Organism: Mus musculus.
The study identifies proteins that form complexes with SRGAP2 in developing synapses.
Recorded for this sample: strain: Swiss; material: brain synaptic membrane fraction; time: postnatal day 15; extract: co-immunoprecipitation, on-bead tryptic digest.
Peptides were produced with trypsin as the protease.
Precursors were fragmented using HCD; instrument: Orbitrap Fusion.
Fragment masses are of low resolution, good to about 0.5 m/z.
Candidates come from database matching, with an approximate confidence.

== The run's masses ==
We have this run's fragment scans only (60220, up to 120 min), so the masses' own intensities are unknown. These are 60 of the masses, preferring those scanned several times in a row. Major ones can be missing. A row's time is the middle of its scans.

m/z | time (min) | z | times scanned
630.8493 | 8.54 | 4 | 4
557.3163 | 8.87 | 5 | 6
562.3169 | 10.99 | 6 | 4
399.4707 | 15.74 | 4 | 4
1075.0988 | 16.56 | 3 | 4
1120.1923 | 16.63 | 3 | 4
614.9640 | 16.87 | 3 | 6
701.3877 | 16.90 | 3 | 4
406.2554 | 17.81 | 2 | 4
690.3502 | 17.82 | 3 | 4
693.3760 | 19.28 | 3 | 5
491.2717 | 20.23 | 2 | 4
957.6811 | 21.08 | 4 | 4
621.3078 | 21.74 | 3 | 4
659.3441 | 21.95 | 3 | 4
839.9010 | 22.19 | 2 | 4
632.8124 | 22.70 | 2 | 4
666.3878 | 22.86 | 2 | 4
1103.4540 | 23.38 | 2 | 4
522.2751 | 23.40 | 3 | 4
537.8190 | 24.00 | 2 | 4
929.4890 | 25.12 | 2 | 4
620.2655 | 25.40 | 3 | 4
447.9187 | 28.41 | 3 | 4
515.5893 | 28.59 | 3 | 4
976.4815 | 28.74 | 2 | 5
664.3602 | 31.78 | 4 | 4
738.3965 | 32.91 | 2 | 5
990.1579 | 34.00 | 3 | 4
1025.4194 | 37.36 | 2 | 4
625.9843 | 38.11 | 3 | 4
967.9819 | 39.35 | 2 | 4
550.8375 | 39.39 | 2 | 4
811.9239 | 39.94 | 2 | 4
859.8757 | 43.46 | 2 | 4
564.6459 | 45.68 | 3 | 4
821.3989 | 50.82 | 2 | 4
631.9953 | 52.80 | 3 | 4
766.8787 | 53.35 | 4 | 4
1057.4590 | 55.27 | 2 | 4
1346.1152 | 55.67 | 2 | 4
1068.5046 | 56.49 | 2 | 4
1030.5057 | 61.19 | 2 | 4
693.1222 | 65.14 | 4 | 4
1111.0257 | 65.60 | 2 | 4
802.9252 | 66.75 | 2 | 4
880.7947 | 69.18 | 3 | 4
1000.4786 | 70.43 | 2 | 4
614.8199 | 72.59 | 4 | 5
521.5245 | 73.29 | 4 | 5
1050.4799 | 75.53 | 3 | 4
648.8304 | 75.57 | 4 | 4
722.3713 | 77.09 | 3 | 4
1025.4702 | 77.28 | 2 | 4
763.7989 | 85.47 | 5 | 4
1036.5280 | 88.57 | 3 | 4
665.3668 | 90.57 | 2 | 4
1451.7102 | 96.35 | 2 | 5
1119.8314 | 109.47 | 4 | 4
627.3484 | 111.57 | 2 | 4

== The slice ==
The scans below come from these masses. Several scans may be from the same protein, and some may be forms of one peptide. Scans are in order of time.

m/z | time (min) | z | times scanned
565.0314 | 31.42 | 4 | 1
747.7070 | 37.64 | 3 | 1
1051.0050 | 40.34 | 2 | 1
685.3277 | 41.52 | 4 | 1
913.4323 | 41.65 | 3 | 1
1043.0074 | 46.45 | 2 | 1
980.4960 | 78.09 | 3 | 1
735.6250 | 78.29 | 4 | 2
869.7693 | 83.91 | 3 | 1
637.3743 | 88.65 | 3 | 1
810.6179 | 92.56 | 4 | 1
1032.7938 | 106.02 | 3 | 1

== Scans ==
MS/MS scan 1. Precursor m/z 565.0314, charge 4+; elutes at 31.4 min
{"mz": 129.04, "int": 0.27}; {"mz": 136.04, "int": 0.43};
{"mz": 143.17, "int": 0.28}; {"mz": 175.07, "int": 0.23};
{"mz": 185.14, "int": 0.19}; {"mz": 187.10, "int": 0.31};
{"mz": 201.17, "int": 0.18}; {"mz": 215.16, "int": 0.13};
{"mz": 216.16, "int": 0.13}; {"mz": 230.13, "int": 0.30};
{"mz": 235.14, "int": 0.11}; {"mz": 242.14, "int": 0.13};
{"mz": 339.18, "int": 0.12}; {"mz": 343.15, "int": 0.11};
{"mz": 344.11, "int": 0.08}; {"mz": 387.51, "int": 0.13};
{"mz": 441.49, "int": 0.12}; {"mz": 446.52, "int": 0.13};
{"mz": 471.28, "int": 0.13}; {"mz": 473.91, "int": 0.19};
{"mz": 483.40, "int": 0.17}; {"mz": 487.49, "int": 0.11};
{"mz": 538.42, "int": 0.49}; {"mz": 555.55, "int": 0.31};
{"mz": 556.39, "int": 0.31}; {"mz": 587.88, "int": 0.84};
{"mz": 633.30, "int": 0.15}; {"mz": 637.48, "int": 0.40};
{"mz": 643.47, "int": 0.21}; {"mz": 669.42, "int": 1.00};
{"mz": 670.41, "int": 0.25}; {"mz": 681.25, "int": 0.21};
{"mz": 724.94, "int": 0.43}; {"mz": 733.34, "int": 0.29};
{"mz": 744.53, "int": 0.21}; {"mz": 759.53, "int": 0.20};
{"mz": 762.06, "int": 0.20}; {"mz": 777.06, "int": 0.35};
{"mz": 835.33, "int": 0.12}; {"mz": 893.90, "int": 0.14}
Assigned peaks: 175.07 (y1) | 473.91 (y7(2+)) | 538.42 (y8(2+)) | 587.88 (y9(2+)) | 669.42 (y10(2+)) | 733.34 (y11(2+)) | 777.06 (y12(2+)) | 893.90 (y14(2+)) | 230.13 (b2) | 343.15 (b3) | 471.28 (b4) | 136.04 (imm. Y)
Likeliest peptide: TQLQSFSQYVENRPEM(ox)KR
Conf.: firm
Source protein: EH domain-binding protein 1 (Ehbp1, Q69ZW3)

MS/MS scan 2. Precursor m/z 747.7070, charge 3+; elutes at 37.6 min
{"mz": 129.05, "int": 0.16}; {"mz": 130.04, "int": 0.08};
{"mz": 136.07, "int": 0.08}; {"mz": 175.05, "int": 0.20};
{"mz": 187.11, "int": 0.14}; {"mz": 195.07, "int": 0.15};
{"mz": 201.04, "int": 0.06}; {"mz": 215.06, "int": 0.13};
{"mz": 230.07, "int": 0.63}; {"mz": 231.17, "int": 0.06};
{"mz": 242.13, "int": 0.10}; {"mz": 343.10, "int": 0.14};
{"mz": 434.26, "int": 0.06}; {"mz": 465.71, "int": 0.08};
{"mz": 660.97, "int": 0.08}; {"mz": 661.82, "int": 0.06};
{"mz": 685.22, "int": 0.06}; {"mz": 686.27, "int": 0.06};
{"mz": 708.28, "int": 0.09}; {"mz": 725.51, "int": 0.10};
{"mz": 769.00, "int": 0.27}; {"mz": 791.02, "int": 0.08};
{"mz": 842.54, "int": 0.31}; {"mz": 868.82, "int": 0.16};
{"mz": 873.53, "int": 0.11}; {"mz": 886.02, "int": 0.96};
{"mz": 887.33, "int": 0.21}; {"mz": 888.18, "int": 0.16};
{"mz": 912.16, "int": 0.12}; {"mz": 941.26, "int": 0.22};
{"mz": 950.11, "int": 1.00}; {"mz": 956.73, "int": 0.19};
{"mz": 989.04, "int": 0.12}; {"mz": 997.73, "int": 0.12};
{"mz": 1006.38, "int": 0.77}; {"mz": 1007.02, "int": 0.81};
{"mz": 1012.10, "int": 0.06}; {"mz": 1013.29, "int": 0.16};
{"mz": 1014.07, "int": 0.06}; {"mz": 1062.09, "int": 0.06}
Relative to scan 1, this peptide measures about 16.00 Da lighter. Recurring here: scan 1's b2, b3 and y1. Moved by the same mass, divided by the ion's charge: that scan's y7(2+) to 465.71, y11(2+) to 725.51, y12(2+) to 769.00, y14(2+) to 886.02.
Assigned peaks: 175.05 (y1) | 434.26 (y3) | 465.71 (y7(2+)) | 725.51 (y11(2+)) | 769.00 (y12(2+)) | 842.54 (y13(2+)) | 886.02 (y14(2+)) | 950.11 (y15(2+)) | 1006.38 (y16(2+)) | 230.07 (b2) | 343.10 (b3) | 941.26 (y15-H2O(2+) or y15-NH3(2+)) | 136.07 (imm. Y)
Likeliest peptide: TQLQSFSQYVENRPEMKR
Conf.: firm
Source protein: EH domain-binding protein 1 (Ehbp1, Q69ZW3)

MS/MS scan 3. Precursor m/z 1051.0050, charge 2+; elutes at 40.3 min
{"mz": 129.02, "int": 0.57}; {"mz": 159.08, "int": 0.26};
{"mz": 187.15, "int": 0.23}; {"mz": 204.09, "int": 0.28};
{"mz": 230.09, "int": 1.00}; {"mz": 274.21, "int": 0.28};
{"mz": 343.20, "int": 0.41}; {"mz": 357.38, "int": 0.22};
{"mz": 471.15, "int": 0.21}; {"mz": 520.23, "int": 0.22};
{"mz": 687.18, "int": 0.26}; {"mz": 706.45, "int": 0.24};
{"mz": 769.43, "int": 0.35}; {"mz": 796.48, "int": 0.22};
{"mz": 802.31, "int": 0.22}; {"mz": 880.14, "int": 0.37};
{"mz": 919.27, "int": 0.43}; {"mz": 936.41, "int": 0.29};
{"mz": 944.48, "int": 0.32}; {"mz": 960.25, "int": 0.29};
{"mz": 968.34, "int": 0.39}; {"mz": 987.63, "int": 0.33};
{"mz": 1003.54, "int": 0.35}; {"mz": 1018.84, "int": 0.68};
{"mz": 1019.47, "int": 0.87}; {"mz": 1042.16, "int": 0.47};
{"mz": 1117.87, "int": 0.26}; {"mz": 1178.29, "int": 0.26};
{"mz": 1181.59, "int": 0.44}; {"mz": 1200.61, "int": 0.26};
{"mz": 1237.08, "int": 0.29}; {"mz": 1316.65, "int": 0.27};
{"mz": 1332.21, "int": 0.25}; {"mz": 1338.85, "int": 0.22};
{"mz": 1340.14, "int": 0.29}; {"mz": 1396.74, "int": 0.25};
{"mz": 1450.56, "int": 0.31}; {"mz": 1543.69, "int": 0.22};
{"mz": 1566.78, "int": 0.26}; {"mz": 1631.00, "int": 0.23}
Against scan 1, this peptide measures about 156.10 Da lighter. The peaks in common include that scan's b2, b3 and b4.
Assigned peaks: 520.23 (y4) | 919.27 (y7) | 1181.59 (y9) | 1396.74 (y11) | 1543.69 (y12) | 880.14 (y14(2+)) | 936.41 (y15(2+)) | 230.09 (b2) | 343.20 (b3) | 471.15 (b4) | 129.02 (y1-H2O) | 1042.16 (prec-H2O(2+))
Likeliest peptide: TQLQSFSQYVENRPEM(ox)K
Conf.: firm
Source protein: EH domain-binding protein 1 (Ehbp1, Q69ZW3)

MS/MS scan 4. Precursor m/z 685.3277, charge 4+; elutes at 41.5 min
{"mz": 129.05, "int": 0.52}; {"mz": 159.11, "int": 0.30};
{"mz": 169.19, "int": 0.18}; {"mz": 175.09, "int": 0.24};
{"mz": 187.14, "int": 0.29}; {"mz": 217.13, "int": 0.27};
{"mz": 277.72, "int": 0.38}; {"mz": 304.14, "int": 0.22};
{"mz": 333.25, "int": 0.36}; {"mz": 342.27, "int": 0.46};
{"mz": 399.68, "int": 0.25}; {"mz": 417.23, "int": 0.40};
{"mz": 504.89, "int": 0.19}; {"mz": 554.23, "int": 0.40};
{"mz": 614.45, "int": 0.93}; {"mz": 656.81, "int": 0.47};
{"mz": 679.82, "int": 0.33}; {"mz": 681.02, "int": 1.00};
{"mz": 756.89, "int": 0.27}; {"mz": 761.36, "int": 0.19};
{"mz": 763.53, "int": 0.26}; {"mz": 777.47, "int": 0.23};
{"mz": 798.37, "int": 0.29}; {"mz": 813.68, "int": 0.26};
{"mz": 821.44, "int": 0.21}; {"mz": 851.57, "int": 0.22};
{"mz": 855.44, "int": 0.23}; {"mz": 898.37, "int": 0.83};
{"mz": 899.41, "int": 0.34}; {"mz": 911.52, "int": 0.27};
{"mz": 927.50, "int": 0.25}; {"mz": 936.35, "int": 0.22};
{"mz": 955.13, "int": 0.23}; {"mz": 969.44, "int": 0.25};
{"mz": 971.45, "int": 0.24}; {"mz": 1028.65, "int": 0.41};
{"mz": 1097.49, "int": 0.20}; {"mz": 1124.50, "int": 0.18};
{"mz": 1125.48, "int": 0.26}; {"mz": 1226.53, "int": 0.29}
Assigned peaks: 175.09 (y1) | 304.14 (y2) | 417.23 (y3) | 554.23 (y4) | 277.72 (y4(2+)) | 342.27 (y5(2+)) | 798.37 (y6) | 399.68 (y6(2+)) | 927.50 (y7) | 756.89 (y12(2+)) | 821.44 (y13(2+)) | 851.57 (y21(3+)) | 187.14 (b2) | 898.37 (b8) | 969.44 (b9) | 1097.49 (b10) | 1226.53 (b11) | 777.47 (b14(2+)) | 971.45 (b17(2+)) | 1028.65 (b18(2+)) | 855.44 (b22(3+)) | 169.19 (b2-H2O) | 159.11 (a2) | 681.02 (prec-H2O(4+)) | 899.41 (b8 iso1)
Likeliest peptide: DALVRDLDAQEKQAEEEDEHLER
Conf.: firm
Source protein: EH domain-binding protein 1 (Ehbp1, Q69ZW3)

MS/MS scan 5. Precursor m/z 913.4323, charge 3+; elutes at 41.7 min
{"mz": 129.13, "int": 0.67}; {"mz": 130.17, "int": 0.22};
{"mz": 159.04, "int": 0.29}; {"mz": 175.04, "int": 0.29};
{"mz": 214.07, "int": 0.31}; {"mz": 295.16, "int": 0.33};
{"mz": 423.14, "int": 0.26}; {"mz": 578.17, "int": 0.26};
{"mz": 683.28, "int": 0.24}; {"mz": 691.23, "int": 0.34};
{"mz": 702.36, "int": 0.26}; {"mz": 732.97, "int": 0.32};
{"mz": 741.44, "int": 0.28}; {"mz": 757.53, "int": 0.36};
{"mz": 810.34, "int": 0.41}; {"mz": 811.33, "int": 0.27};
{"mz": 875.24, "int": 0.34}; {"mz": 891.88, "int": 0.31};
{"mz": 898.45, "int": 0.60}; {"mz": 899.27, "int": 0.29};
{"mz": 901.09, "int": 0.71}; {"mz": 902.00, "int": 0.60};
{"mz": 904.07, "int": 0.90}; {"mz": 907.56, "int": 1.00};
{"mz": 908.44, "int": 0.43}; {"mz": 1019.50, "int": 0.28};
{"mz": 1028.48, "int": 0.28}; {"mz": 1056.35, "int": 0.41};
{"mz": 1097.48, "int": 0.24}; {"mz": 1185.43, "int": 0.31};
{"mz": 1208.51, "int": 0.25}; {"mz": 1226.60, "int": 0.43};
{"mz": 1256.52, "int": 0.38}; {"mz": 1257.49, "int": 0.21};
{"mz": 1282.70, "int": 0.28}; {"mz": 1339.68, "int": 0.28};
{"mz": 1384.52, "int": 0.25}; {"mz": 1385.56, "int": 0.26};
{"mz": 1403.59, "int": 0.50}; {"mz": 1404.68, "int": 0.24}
The same neutral mass as scan 4, in a different charge state and at about the same time. The peaks in common include scan 4's b8, b10, b11, b18(2+) and y1.
Assigned peaks: 175.04 (y1) | 683.28 (y5) | 1056.35 (y8) | 1185.43 (y9) | 1256.52 (y10) | 1384.52 (y11) | 875.24 (y22(3+)) | 898.45 (b8) | 1097.48 (b10) | 1226.60 (b11) | 1028.48 (b18(2+)) | 1282.70 (b22(2+)) | 1208.51 (b11-H2O) | 732.97 (b13-H2O(2+)) | 1019.50 (b18-H2O(2+)) | 159.04 (a2) | 907.56 (prec-H2O(3+)) | 899.27 (b8 iso1) | 1257.49 (y10 iso1) | 1385.56 (y11 iso1)
Likeliest peptide: DALVRDLDAQEKQAEEEDEHLER
Conf.: good
Source protein: EH domain-binding protein 1 (Ehbp1, Q69ZW3)

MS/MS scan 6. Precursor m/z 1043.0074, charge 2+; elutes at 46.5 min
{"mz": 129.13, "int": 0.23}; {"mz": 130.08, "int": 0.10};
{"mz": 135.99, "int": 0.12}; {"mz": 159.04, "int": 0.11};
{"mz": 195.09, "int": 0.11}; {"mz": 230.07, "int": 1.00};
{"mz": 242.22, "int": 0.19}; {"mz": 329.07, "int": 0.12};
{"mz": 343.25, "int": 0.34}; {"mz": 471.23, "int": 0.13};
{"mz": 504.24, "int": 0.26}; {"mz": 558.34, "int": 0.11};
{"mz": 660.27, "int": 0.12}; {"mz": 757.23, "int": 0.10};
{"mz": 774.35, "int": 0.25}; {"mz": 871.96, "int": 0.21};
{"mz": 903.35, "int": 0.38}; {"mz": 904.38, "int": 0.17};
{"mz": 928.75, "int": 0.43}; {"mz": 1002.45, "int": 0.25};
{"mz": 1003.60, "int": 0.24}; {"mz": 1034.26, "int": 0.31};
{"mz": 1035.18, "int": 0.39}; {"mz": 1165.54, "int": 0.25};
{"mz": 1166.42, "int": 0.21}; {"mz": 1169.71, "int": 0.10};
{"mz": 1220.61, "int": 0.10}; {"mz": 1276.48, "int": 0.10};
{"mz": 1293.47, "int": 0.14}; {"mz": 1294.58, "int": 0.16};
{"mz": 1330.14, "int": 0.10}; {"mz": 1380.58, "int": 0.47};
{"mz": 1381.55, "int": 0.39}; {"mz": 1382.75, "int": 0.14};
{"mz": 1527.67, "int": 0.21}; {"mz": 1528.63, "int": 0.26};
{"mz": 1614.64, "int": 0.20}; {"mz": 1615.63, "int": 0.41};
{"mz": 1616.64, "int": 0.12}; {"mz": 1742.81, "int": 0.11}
Compared with scan 3, the neutral mass is about 16.00 Da lighter. The peaks in common include that scan's b2, b3 and b4. Moved by the same mass: scan 3's y4 to 504.24, y7 to 903.35, y9 to 1165.54, y11 to 1380.58, y12 to 1527.67.
Assigned peaks: 504.24 (y4) | 660.27 (y5) | 903.35 (y7) | 1002.45 (y8) | 1165.54 (y9) | 1380.58 (y11) | 1527.67 (y12) | 1614.64 (y13) | 1742.81 (y14) | 871.96 (y14(2+)) | 928.75 (y15(2+)) | 230.07 (b2) | 343.25 (b3) | 471.23 (b4) | 558.34 (b5) | 129.13 (y1-H2O) | 757.23 (y6-NH3) | 1276.48 (y10-NH3) | 1294.58 (b11-NH3) | 774.35 (y6 or b7-H2O) | 1293.47 (y10 or b11-H2O) | 1034.26 (prec-H2O(2+)) | 135.99 (imm. Y) | 904.38 (y7 iso1) | 1166.42 (y9 iso1) | 1381.55 (y11 iso1)
Likeliest peptide: TQLQSFSQYVENRPEMK
Conf.: firm
Source protein: EH domain-binding protein 1 (Ehbp1, Q69ZW3)

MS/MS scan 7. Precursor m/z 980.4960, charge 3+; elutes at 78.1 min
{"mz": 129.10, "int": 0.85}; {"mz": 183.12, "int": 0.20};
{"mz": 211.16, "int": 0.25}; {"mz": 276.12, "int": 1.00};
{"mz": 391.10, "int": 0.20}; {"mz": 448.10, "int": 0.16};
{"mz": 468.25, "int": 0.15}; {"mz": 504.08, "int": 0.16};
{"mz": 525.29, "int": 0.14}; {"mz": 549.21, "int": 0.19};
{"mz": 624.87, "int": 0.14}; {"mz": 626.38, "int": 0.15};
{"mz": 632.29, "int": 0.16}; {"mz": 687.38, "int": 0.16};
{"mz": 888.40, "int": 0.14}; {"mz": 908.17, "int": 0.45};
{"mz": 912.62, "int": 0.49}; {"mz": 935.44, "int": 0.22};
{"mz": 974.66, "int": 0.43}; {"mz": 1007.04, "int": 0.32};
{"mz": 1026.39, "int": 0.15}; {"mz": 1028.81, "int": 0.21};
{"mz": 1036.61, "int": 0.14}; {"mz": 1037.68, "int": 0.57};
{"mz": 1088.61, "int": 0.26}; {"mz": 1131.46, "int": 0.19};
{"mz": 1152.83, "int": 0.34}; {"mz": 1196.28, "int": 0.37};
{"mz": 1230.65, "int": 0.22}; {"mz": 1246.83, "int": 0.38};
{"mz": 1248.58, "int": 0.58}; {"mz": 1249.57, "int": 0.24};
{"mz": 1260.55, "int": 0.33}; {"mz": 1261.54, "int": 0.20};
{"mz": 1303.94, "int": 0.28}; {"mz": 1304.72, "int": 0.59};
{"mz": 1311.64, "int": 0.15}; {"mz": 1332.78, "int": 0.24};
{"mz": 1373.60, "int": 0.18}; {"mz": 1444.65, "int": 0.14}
Assigned peaks: 276.12 (y2) | 391.10 (y3) | 504.08 (y4) | 632.29 (y5) | 888.40 (y7) | 1131.46 (y9) | 1260.55 (y10) | 1373.60 (y11) | 687.38 (y11(2+)) | 1444.65 (y12) | 908.17 (y16(2+)) | 1007.04 (y18(2+)) | 1088.61 (y19(2+)) | 1152.83 (y20(2+)) | 1196.28 (y21(2+)) | 1246.83 (y22(2+)) | 1303.94 (y23(2+)) | 912.62 (y24(3+)) | 448.10 (b4) | 549.21 (b5) | 1311.64 (b12) | 1332.78 (b24(2+)) | 1026.39 (b9 or b19(2+)) | 974.66 (prec-H2O(3+)) | 1261.54 (y10 iso1)
Likeliest peptide: GFKDTSQYVVGELAALENEQKQIDTR
Conf.: firm
Source protein: EH domain-binding protein 1 (Ehbp1, Q69ZW3)

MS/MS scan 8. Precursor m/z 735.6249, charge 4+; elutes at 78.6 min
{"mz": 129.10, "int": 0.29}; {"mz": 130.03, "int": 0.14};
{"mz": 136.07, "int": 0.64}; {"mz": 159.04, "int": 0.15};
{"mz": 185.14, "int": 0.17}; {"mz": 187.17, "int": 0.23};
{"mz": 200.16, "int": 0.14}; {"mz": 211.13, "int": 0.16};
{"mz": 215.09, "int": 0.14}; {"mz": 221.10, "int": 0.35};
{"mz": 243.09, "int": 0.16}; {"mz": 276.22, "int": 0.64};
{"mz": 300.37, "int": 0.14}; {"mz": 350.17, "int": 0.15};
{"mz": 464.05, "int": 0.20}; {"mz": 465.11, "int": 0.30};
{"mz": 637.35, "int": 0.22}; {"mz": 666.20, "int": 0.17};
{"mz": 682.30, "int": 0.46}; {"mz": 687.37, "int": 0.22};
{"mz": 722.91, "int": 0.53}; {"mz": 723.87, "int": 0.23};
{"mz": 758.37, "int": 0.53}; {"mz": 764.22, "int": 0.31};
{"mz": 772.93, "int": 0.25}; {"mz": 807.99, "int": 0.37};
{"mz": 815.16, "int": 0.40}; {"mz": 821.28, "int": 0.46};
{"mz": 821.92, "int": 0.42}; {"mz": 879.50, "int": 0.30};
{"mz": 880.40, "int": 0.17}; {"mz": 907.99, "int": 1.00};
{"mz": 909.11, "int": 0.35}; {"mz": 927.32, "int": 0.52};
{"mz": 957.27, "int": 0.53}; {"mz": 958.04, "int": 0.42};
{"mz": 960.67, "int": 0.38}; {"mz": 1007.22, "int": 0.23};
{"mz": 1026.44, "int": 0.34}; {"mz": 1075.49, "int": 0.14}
The same neutral mass as scan 7, at another charge and at about the same time. The peaks in common include that scan's y2, y11(2+), y16(2+) and y18(2+).
Assigned peaks: 276.22 (y2) | 687.37 (y11(2+)) | 722.91 (y12(2+)) | 758.37 (y13(2+)) | 815.16 (y14(2+)) | 879.50 (y15(2+)) | 907.99 (y16(2+)) | 957.27 (y17(2+)) | 1007.22 (y18(2+)) | 764.22 (b7) | 927.32 (b8) | 464.05 (b8(2+)) | 187.17 (b2-H2O or y3-H2O(2+)) | 1026.44 (b9 or b19(2+)) | 136.07 (imm. Y)
Likeliest peptide: GFKDTSQYVVGELAALENEQKQIDTR
Conf.: good
Source protein: EH domain-binding protein 1 (Ehbp1, Q69ZW3)

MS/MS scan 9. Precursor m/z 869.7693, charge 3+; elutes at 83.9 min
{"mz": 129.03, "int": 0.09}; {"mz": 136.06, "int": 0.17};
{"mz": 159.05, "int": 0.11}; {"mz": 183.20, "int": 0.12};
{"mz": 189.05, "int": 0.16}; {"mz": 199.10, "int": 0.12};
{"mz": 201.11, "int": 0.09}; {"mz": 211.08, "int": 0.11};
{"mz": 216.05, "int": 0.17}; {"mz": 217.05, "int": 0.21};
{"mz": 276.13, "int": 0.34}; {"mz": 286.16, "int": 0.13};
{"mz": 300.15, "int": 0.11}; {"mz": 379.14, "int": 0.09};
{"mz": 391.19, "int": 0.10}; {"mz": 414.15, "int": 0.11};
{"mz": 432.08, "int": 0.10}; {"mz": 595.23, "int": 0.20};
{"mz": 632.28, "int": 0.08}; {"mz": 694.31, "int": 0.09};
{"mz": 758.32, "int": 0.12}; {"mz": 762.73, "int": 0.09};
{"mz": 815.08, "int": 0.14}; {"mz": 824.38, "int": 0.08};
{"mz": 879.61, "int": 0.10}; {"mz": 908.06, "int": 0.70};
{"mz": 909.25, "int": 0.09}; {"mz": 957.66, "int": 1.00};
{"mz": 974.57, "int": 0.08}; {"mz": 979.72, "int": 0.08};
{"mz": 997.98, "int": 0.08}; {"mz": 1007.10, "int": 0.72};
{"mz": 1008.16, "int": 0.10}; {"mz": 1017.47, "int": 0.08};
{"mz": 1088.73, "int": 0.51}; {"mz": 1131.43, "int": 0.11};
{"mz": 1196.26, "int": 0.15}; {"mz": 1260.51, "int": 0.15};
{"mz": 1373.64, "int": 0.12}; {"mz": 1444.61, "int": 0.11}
Compared with scan 7, this peptide measures about 332.18 Da lighter. Recurring here: scan 7's y9, y10, y11, y12, y16(2+), y18(2+), y19(2+) and y21(2+). Shifted by that mass: that scan's b5 to 217.05 (b2 here).
Assigned peaks: 276.13 (y2) | 391.19 (y3) | 632.28 (y5) | 1017.47 (y8) | 1131.43 (y9) | 1260.51 (y10) | 1373.64 (y11) | 1444.61 (y12) | 758.32 (y13(2+)) | 815.08 (y14(2+)) | 879.61 (y15(2+)) | 908.06 (y16(2+)) | 957.66 (y17(2+)) | 1007.10 (y18(2+)) | 1088.73 (y19(2+)) | 1196.26 (y21(2+)) | 217.05 (b2) | 432.08 (b4) | 595.23 (b5) | 694.31 (b6) | 997.98 (y18-H2O(2+)) | 199.10 (b2-H2O) | 414.15 (b4-H2O) | 979.72 (b18-H2O(2+)) | 189.05 (a2) | 136.06 (imm. Y)
Likeliest peptide: DTSQYVVGELAALENEQKQIDTR
Conf.: firm
Source protein: EH domain-binding protein 1 (Ehbp1, Q69ZW3)

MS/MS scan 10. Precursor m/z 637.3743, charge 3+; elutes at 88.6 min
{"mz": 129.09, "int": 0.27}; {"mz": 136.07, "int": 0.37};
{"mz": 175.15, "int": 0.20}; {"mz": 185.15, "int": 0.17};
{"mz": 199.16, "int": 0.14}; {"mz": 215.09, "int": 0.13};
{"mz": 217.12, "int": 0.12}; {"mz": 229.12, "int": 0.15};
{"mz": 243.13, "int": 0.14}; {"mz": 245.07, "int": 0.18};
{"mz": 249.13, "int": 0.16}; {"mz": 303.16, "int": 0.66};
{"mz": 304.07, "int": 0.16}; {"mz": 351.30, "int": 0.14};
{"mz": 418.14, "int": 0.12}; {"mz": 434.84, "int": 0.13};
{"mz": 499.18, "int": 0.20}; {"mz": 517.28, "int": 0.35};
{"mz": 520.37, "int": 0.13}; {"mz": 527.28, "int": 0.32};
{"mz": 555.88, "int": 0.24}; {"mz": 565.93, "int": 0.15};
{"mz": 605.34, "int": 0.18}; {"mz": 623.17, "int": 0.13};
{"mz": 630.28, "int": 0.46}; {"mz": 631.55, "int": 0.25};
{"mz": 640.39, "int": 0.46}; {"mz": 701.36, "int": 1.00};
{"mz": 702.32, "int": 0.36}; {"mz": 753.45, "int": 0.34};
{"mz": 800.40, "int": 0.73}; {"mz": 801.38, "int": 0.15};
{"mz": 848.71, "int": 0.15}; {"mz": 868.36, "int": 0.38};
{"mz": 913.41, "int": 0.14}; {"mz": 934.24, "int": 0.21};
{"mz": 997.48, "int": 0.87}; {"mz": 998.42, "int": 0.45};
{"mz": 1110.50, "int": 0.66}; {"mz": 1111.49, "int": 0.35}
Assigned peaks: 175.15 (y1) | 303.16 (y2) | 418.14 (y3) | 517.28 (y4) | 630.28 (y5) | 701.36 (y6) | 351.30 (y6(2+)) | 800.40 (y7) | 913.41 (y8) | 527.28 (b4) | 640.39 (b5) | 753.45 (b6) | 434.84 (b7(2+)) | 997.48 (b8) | 1110.50 (b9) | 555.88 (b9(2+)) | 605.34 (b10(2+)) | 129.09 (a1) | 499.18 (b8(2+) or y4-H2O) | 868.36 (b7 or b15(2+)) | 631.55 (prec-H2O(3+)) | 702.32 (y6 iso1) | 801.38 (y7 iso1) | 998.42 (b8 iso1) | 1111.49 (b9 iso1)
Likeliest peptide: REQLLLDELVALVDKR
Conf.: firm
Source protein: EH domain-binding protein 1 (Ehbp1, Q69ZW3)

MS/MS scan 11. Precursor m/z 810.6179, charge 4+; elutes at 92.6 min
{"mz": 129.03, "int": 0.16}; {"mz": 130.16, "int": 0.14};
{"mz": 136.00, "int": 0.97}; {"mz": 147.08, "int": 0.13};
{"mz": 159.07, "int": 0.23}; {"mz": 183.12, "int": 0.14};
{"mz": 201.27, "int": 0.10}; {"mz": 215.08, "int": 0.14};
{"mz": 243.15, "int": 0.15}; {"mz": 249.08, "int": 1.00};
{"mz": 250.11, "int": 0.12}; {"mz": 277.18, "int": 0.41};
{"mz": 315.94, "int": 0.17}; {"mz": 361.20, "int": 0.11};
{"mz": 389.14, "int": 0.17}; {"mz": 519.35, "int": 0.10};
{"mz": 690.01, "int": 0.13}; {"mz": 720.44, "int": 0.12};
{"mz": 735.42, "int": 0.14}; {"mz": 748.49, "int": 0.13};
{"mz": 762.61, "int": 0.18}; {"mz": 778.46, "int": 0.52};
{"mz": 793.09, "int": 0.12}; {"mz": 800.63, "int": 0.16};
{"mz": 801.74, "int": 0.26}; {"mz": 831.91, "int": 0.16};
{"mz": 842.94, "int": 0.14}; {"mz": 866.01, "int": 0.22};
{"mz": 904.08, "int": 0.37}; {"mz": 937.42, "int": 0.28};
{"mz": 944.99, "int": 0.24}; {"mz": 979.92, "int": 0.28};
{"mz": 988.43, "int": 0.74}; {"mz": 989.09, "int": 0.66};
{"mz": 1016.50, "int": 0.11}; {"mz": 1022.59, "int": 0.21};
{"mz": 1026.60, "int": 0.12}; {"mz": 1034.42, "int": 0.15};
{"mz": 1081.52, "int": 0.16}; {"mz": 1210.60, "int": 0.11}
Assigned peaks: 147.08 (y1) | 389.14 (y3) | 748.49 (y6) | 1081.52 (y8) | 1210.60 (y9) | 735.42 (y11(2+)) | 801.74 (y19(3+)) | 944.99 (y23(3+)) | 988.43 (y24(3+)) | 277.18 (b2) | 720.44 (b12(2+)) | 129.03 (y1-H2O) | 1034.42 (b9-H2O) | 249.08 (a2) | 136.00 (imm. Y) | 159.07 (imm. W)
Likeliest peptide: YLMDTGRNTEEEEAMMQEWFM(ox)LVNKK
Conf.: firm
Source protein: EH domain-binding protein 1 (Ehbp1, Q69ZW3)

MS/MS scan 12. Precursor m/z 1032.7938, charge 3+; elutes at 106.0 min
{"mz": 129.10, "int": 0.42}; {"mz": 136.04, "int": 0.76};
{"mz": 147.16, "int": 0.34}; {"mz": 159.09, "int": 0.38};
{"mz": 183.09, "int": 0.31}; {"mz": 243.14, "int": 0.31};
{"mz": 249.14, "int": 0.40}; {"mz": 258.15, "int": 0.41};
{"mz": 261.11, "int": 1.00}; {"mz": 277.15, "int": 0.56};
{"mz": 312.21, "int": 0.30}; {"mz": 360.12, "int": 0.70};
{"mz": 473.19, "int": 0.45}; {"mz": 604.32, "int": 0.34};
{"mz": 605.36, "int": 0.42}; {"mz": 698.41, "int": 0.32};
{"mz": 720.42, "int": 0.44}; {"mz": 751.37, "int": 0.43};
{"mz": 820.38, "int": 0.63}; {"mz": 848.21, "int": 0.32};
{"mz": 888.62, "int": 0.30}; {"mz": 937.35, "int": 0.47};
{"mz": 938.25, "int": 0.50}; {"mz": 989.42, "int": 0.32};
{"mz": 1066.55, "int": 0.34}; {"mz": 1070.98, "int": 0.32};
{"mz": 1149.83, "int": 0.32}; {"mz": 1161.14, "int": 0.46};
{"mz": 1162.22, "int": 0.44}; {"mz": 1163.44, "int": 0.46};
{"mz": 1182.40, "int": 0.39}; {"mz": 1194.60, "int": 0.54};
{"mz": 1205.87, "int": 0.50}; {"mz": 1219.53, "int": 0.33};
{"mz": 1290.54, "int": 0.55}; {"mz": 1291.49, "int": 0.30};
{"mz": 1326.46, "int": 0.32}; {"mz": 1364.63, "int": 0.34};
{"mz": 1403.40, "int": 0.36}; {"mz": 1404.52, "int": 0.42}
Assigned peaks: 147.16 (y1) | 261.11 (y2) | 360.12 (y3) | 473.19 (y4) | 604.32 (y5) | 751.37 (y6) | 937.35 (y7) | 1066.55 (y8) | 1194.60 (y9) | 277.15 (b2) | 720.42 (b12(2+)) | 820.38 (b14(2+)) | 129.10 (y1-H2O) | 243.14 (y2-H2O) | 1163.44 (b10-H2O) | 249.14 (a2) | 136.04 (imm. Y) | 159.09 (imm. W)
Likeliest peptide: YLMDTGRNTEEEEAMMQEWFMLVNK with an M+1 precursor
Conf.: firm
Source protein: EH domain-binding protein 1 (Ehbp1, Q69ZW3)

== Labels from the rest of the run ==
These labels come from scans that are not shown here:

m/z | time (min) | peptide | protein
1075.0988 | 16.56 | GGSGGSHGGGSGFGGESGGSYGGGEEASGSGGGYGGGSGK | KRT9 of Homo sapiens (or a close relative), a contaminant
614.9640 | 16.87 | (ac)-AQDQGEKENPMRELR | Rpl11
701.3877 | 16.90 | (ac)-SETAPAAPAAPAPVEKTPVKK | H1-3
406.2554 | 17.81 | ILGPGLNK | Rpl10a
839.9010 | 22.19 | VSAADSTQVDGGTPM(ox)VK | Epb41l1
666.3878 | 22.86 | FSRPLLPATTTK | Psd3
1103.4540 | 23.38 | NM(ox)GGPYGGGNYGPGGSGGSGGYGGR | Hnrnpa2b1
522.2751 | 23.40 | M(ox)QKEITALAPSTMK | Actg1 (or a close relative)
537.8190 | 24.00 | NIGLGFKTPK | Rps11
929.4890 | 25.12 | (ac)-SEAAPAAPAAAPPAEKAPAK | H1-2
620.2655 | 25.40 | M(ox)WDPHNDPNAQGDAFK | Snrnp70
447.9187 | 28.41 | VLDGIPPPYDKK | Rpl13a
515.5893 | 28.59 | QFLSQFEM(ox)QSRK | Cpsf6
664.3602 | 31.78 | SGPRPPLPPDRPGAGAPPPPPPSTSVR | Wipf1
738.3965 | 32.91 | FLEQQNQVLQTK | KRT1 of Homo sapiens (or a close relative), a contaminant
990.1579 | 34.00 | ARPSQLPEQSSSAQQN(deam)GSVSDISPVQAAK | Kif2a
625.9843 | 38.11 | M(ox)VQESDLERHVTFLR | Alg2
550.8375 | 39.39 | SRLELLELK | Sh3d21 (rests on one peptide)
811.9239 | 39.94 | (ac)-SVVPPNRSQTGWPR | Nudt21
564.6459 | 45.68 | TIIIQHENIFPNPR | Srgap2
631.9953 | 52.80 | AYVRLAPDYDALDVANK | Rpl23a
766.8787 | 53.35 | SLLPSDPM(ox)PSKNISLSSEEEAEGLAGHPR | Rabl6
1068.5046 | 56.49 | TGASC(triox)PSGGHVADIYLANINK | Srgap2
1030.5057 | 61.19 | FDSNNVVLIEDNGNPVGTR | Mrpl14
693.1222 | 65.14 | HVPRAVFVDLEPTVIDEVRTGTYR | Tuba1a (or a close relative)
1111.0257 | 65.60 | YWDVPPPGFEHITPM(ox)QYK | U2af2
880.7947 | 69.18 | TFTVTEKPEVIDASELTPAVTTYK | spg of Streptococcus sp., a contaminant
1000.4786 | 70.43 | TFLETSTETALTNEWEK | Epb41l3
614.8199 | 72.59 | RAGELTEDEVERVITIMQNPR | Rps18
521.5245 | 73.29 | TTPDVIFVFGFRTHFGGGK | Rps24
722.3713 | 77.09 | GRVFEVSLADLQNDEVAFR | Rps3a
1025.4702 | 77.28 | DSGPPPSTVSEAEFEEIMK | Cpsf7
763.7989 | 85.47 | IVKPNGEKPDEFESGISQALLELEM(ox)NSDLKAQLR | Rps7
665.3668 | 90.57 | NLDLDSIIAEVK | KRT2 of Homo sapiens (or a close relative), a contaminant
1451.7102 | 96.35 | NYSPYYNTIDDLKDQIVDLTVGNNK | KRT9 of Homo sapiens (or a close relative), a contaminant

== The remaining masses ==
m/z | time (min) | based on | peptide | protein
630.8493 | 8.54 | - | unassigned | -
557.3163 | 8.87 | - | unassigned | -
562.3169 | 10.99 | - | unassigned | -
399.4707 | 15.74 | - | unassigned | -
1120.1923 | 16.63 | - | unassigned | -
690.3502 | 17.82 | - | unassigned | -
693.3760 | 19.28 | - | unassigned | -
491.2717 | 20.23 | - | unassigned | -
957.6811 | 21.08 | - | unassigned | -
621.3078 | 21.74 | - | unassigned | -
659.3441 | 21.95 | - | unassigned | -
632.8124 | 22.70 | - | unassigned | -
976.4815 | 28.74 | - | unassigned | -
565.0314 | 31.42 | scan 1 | TQLQSFSQYVENRPEM(ox)KR | Ehbp1
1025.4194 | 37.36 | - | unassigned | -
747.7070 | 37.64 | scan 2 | TQLQSFSQYVENRPEMKR | Ehbp1
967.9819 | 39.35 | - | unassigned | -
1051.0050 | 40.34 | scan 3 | TQLQSFSQYVENRPEM(ox)K | Ehbp1
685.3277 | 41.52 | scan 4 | DALVRDLDAQEKQAEEEDEHLER | Ehbp1
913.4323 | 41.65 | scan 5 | DALVRDLDAQEKQAEEEDEHLER | Ehbp1
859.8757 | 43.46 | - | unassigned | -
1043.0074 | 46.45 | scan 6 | TQLQSFSQYVENRPEMK | Ehbp1
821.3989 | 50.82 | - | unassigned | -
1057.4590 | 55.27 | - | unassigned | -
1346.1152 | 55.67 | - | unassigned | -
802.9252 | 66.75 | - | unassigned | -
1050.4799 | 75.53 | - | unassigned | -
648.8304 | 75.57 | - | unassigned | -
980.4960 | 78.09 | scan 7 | GFKDTSQYVVGELAALENEQKQIDTR | Ehbp1
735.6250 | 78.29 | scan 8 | GFKDTSQYVVGELAALENEQKQIDTR | Ehbp1
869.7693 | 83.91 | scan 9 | DTSQYVVGELAALENEQKQIDTR | Ehbp1
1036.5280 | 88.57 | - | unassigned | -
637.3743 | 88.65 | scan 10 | REQLLLDELVALVDKR | Ehbp1
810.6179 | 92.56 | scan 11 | YLMDTGRNTEEEEAMMQEWFM(ox)LVNKK | Ehbp1
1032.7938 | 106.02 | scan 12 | YLMDTGRNTEEEEAMMQEWFMLVNK with an M+1 precursor | Ehbp1
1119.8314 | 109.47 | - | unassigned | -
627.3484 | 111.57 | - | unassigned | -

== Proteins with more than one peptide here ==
- Scans 1, 2, 3, 4, 5, 6, 7, 8, 9, 10, 11 and 12: 8 peptides of EH domain-binding protein 1 (Ehbp1, Q69ZW3). These scans cover residues 1018-1035, 1066-1091, 1101-1126 and 1174-1212 of its 1231 residues.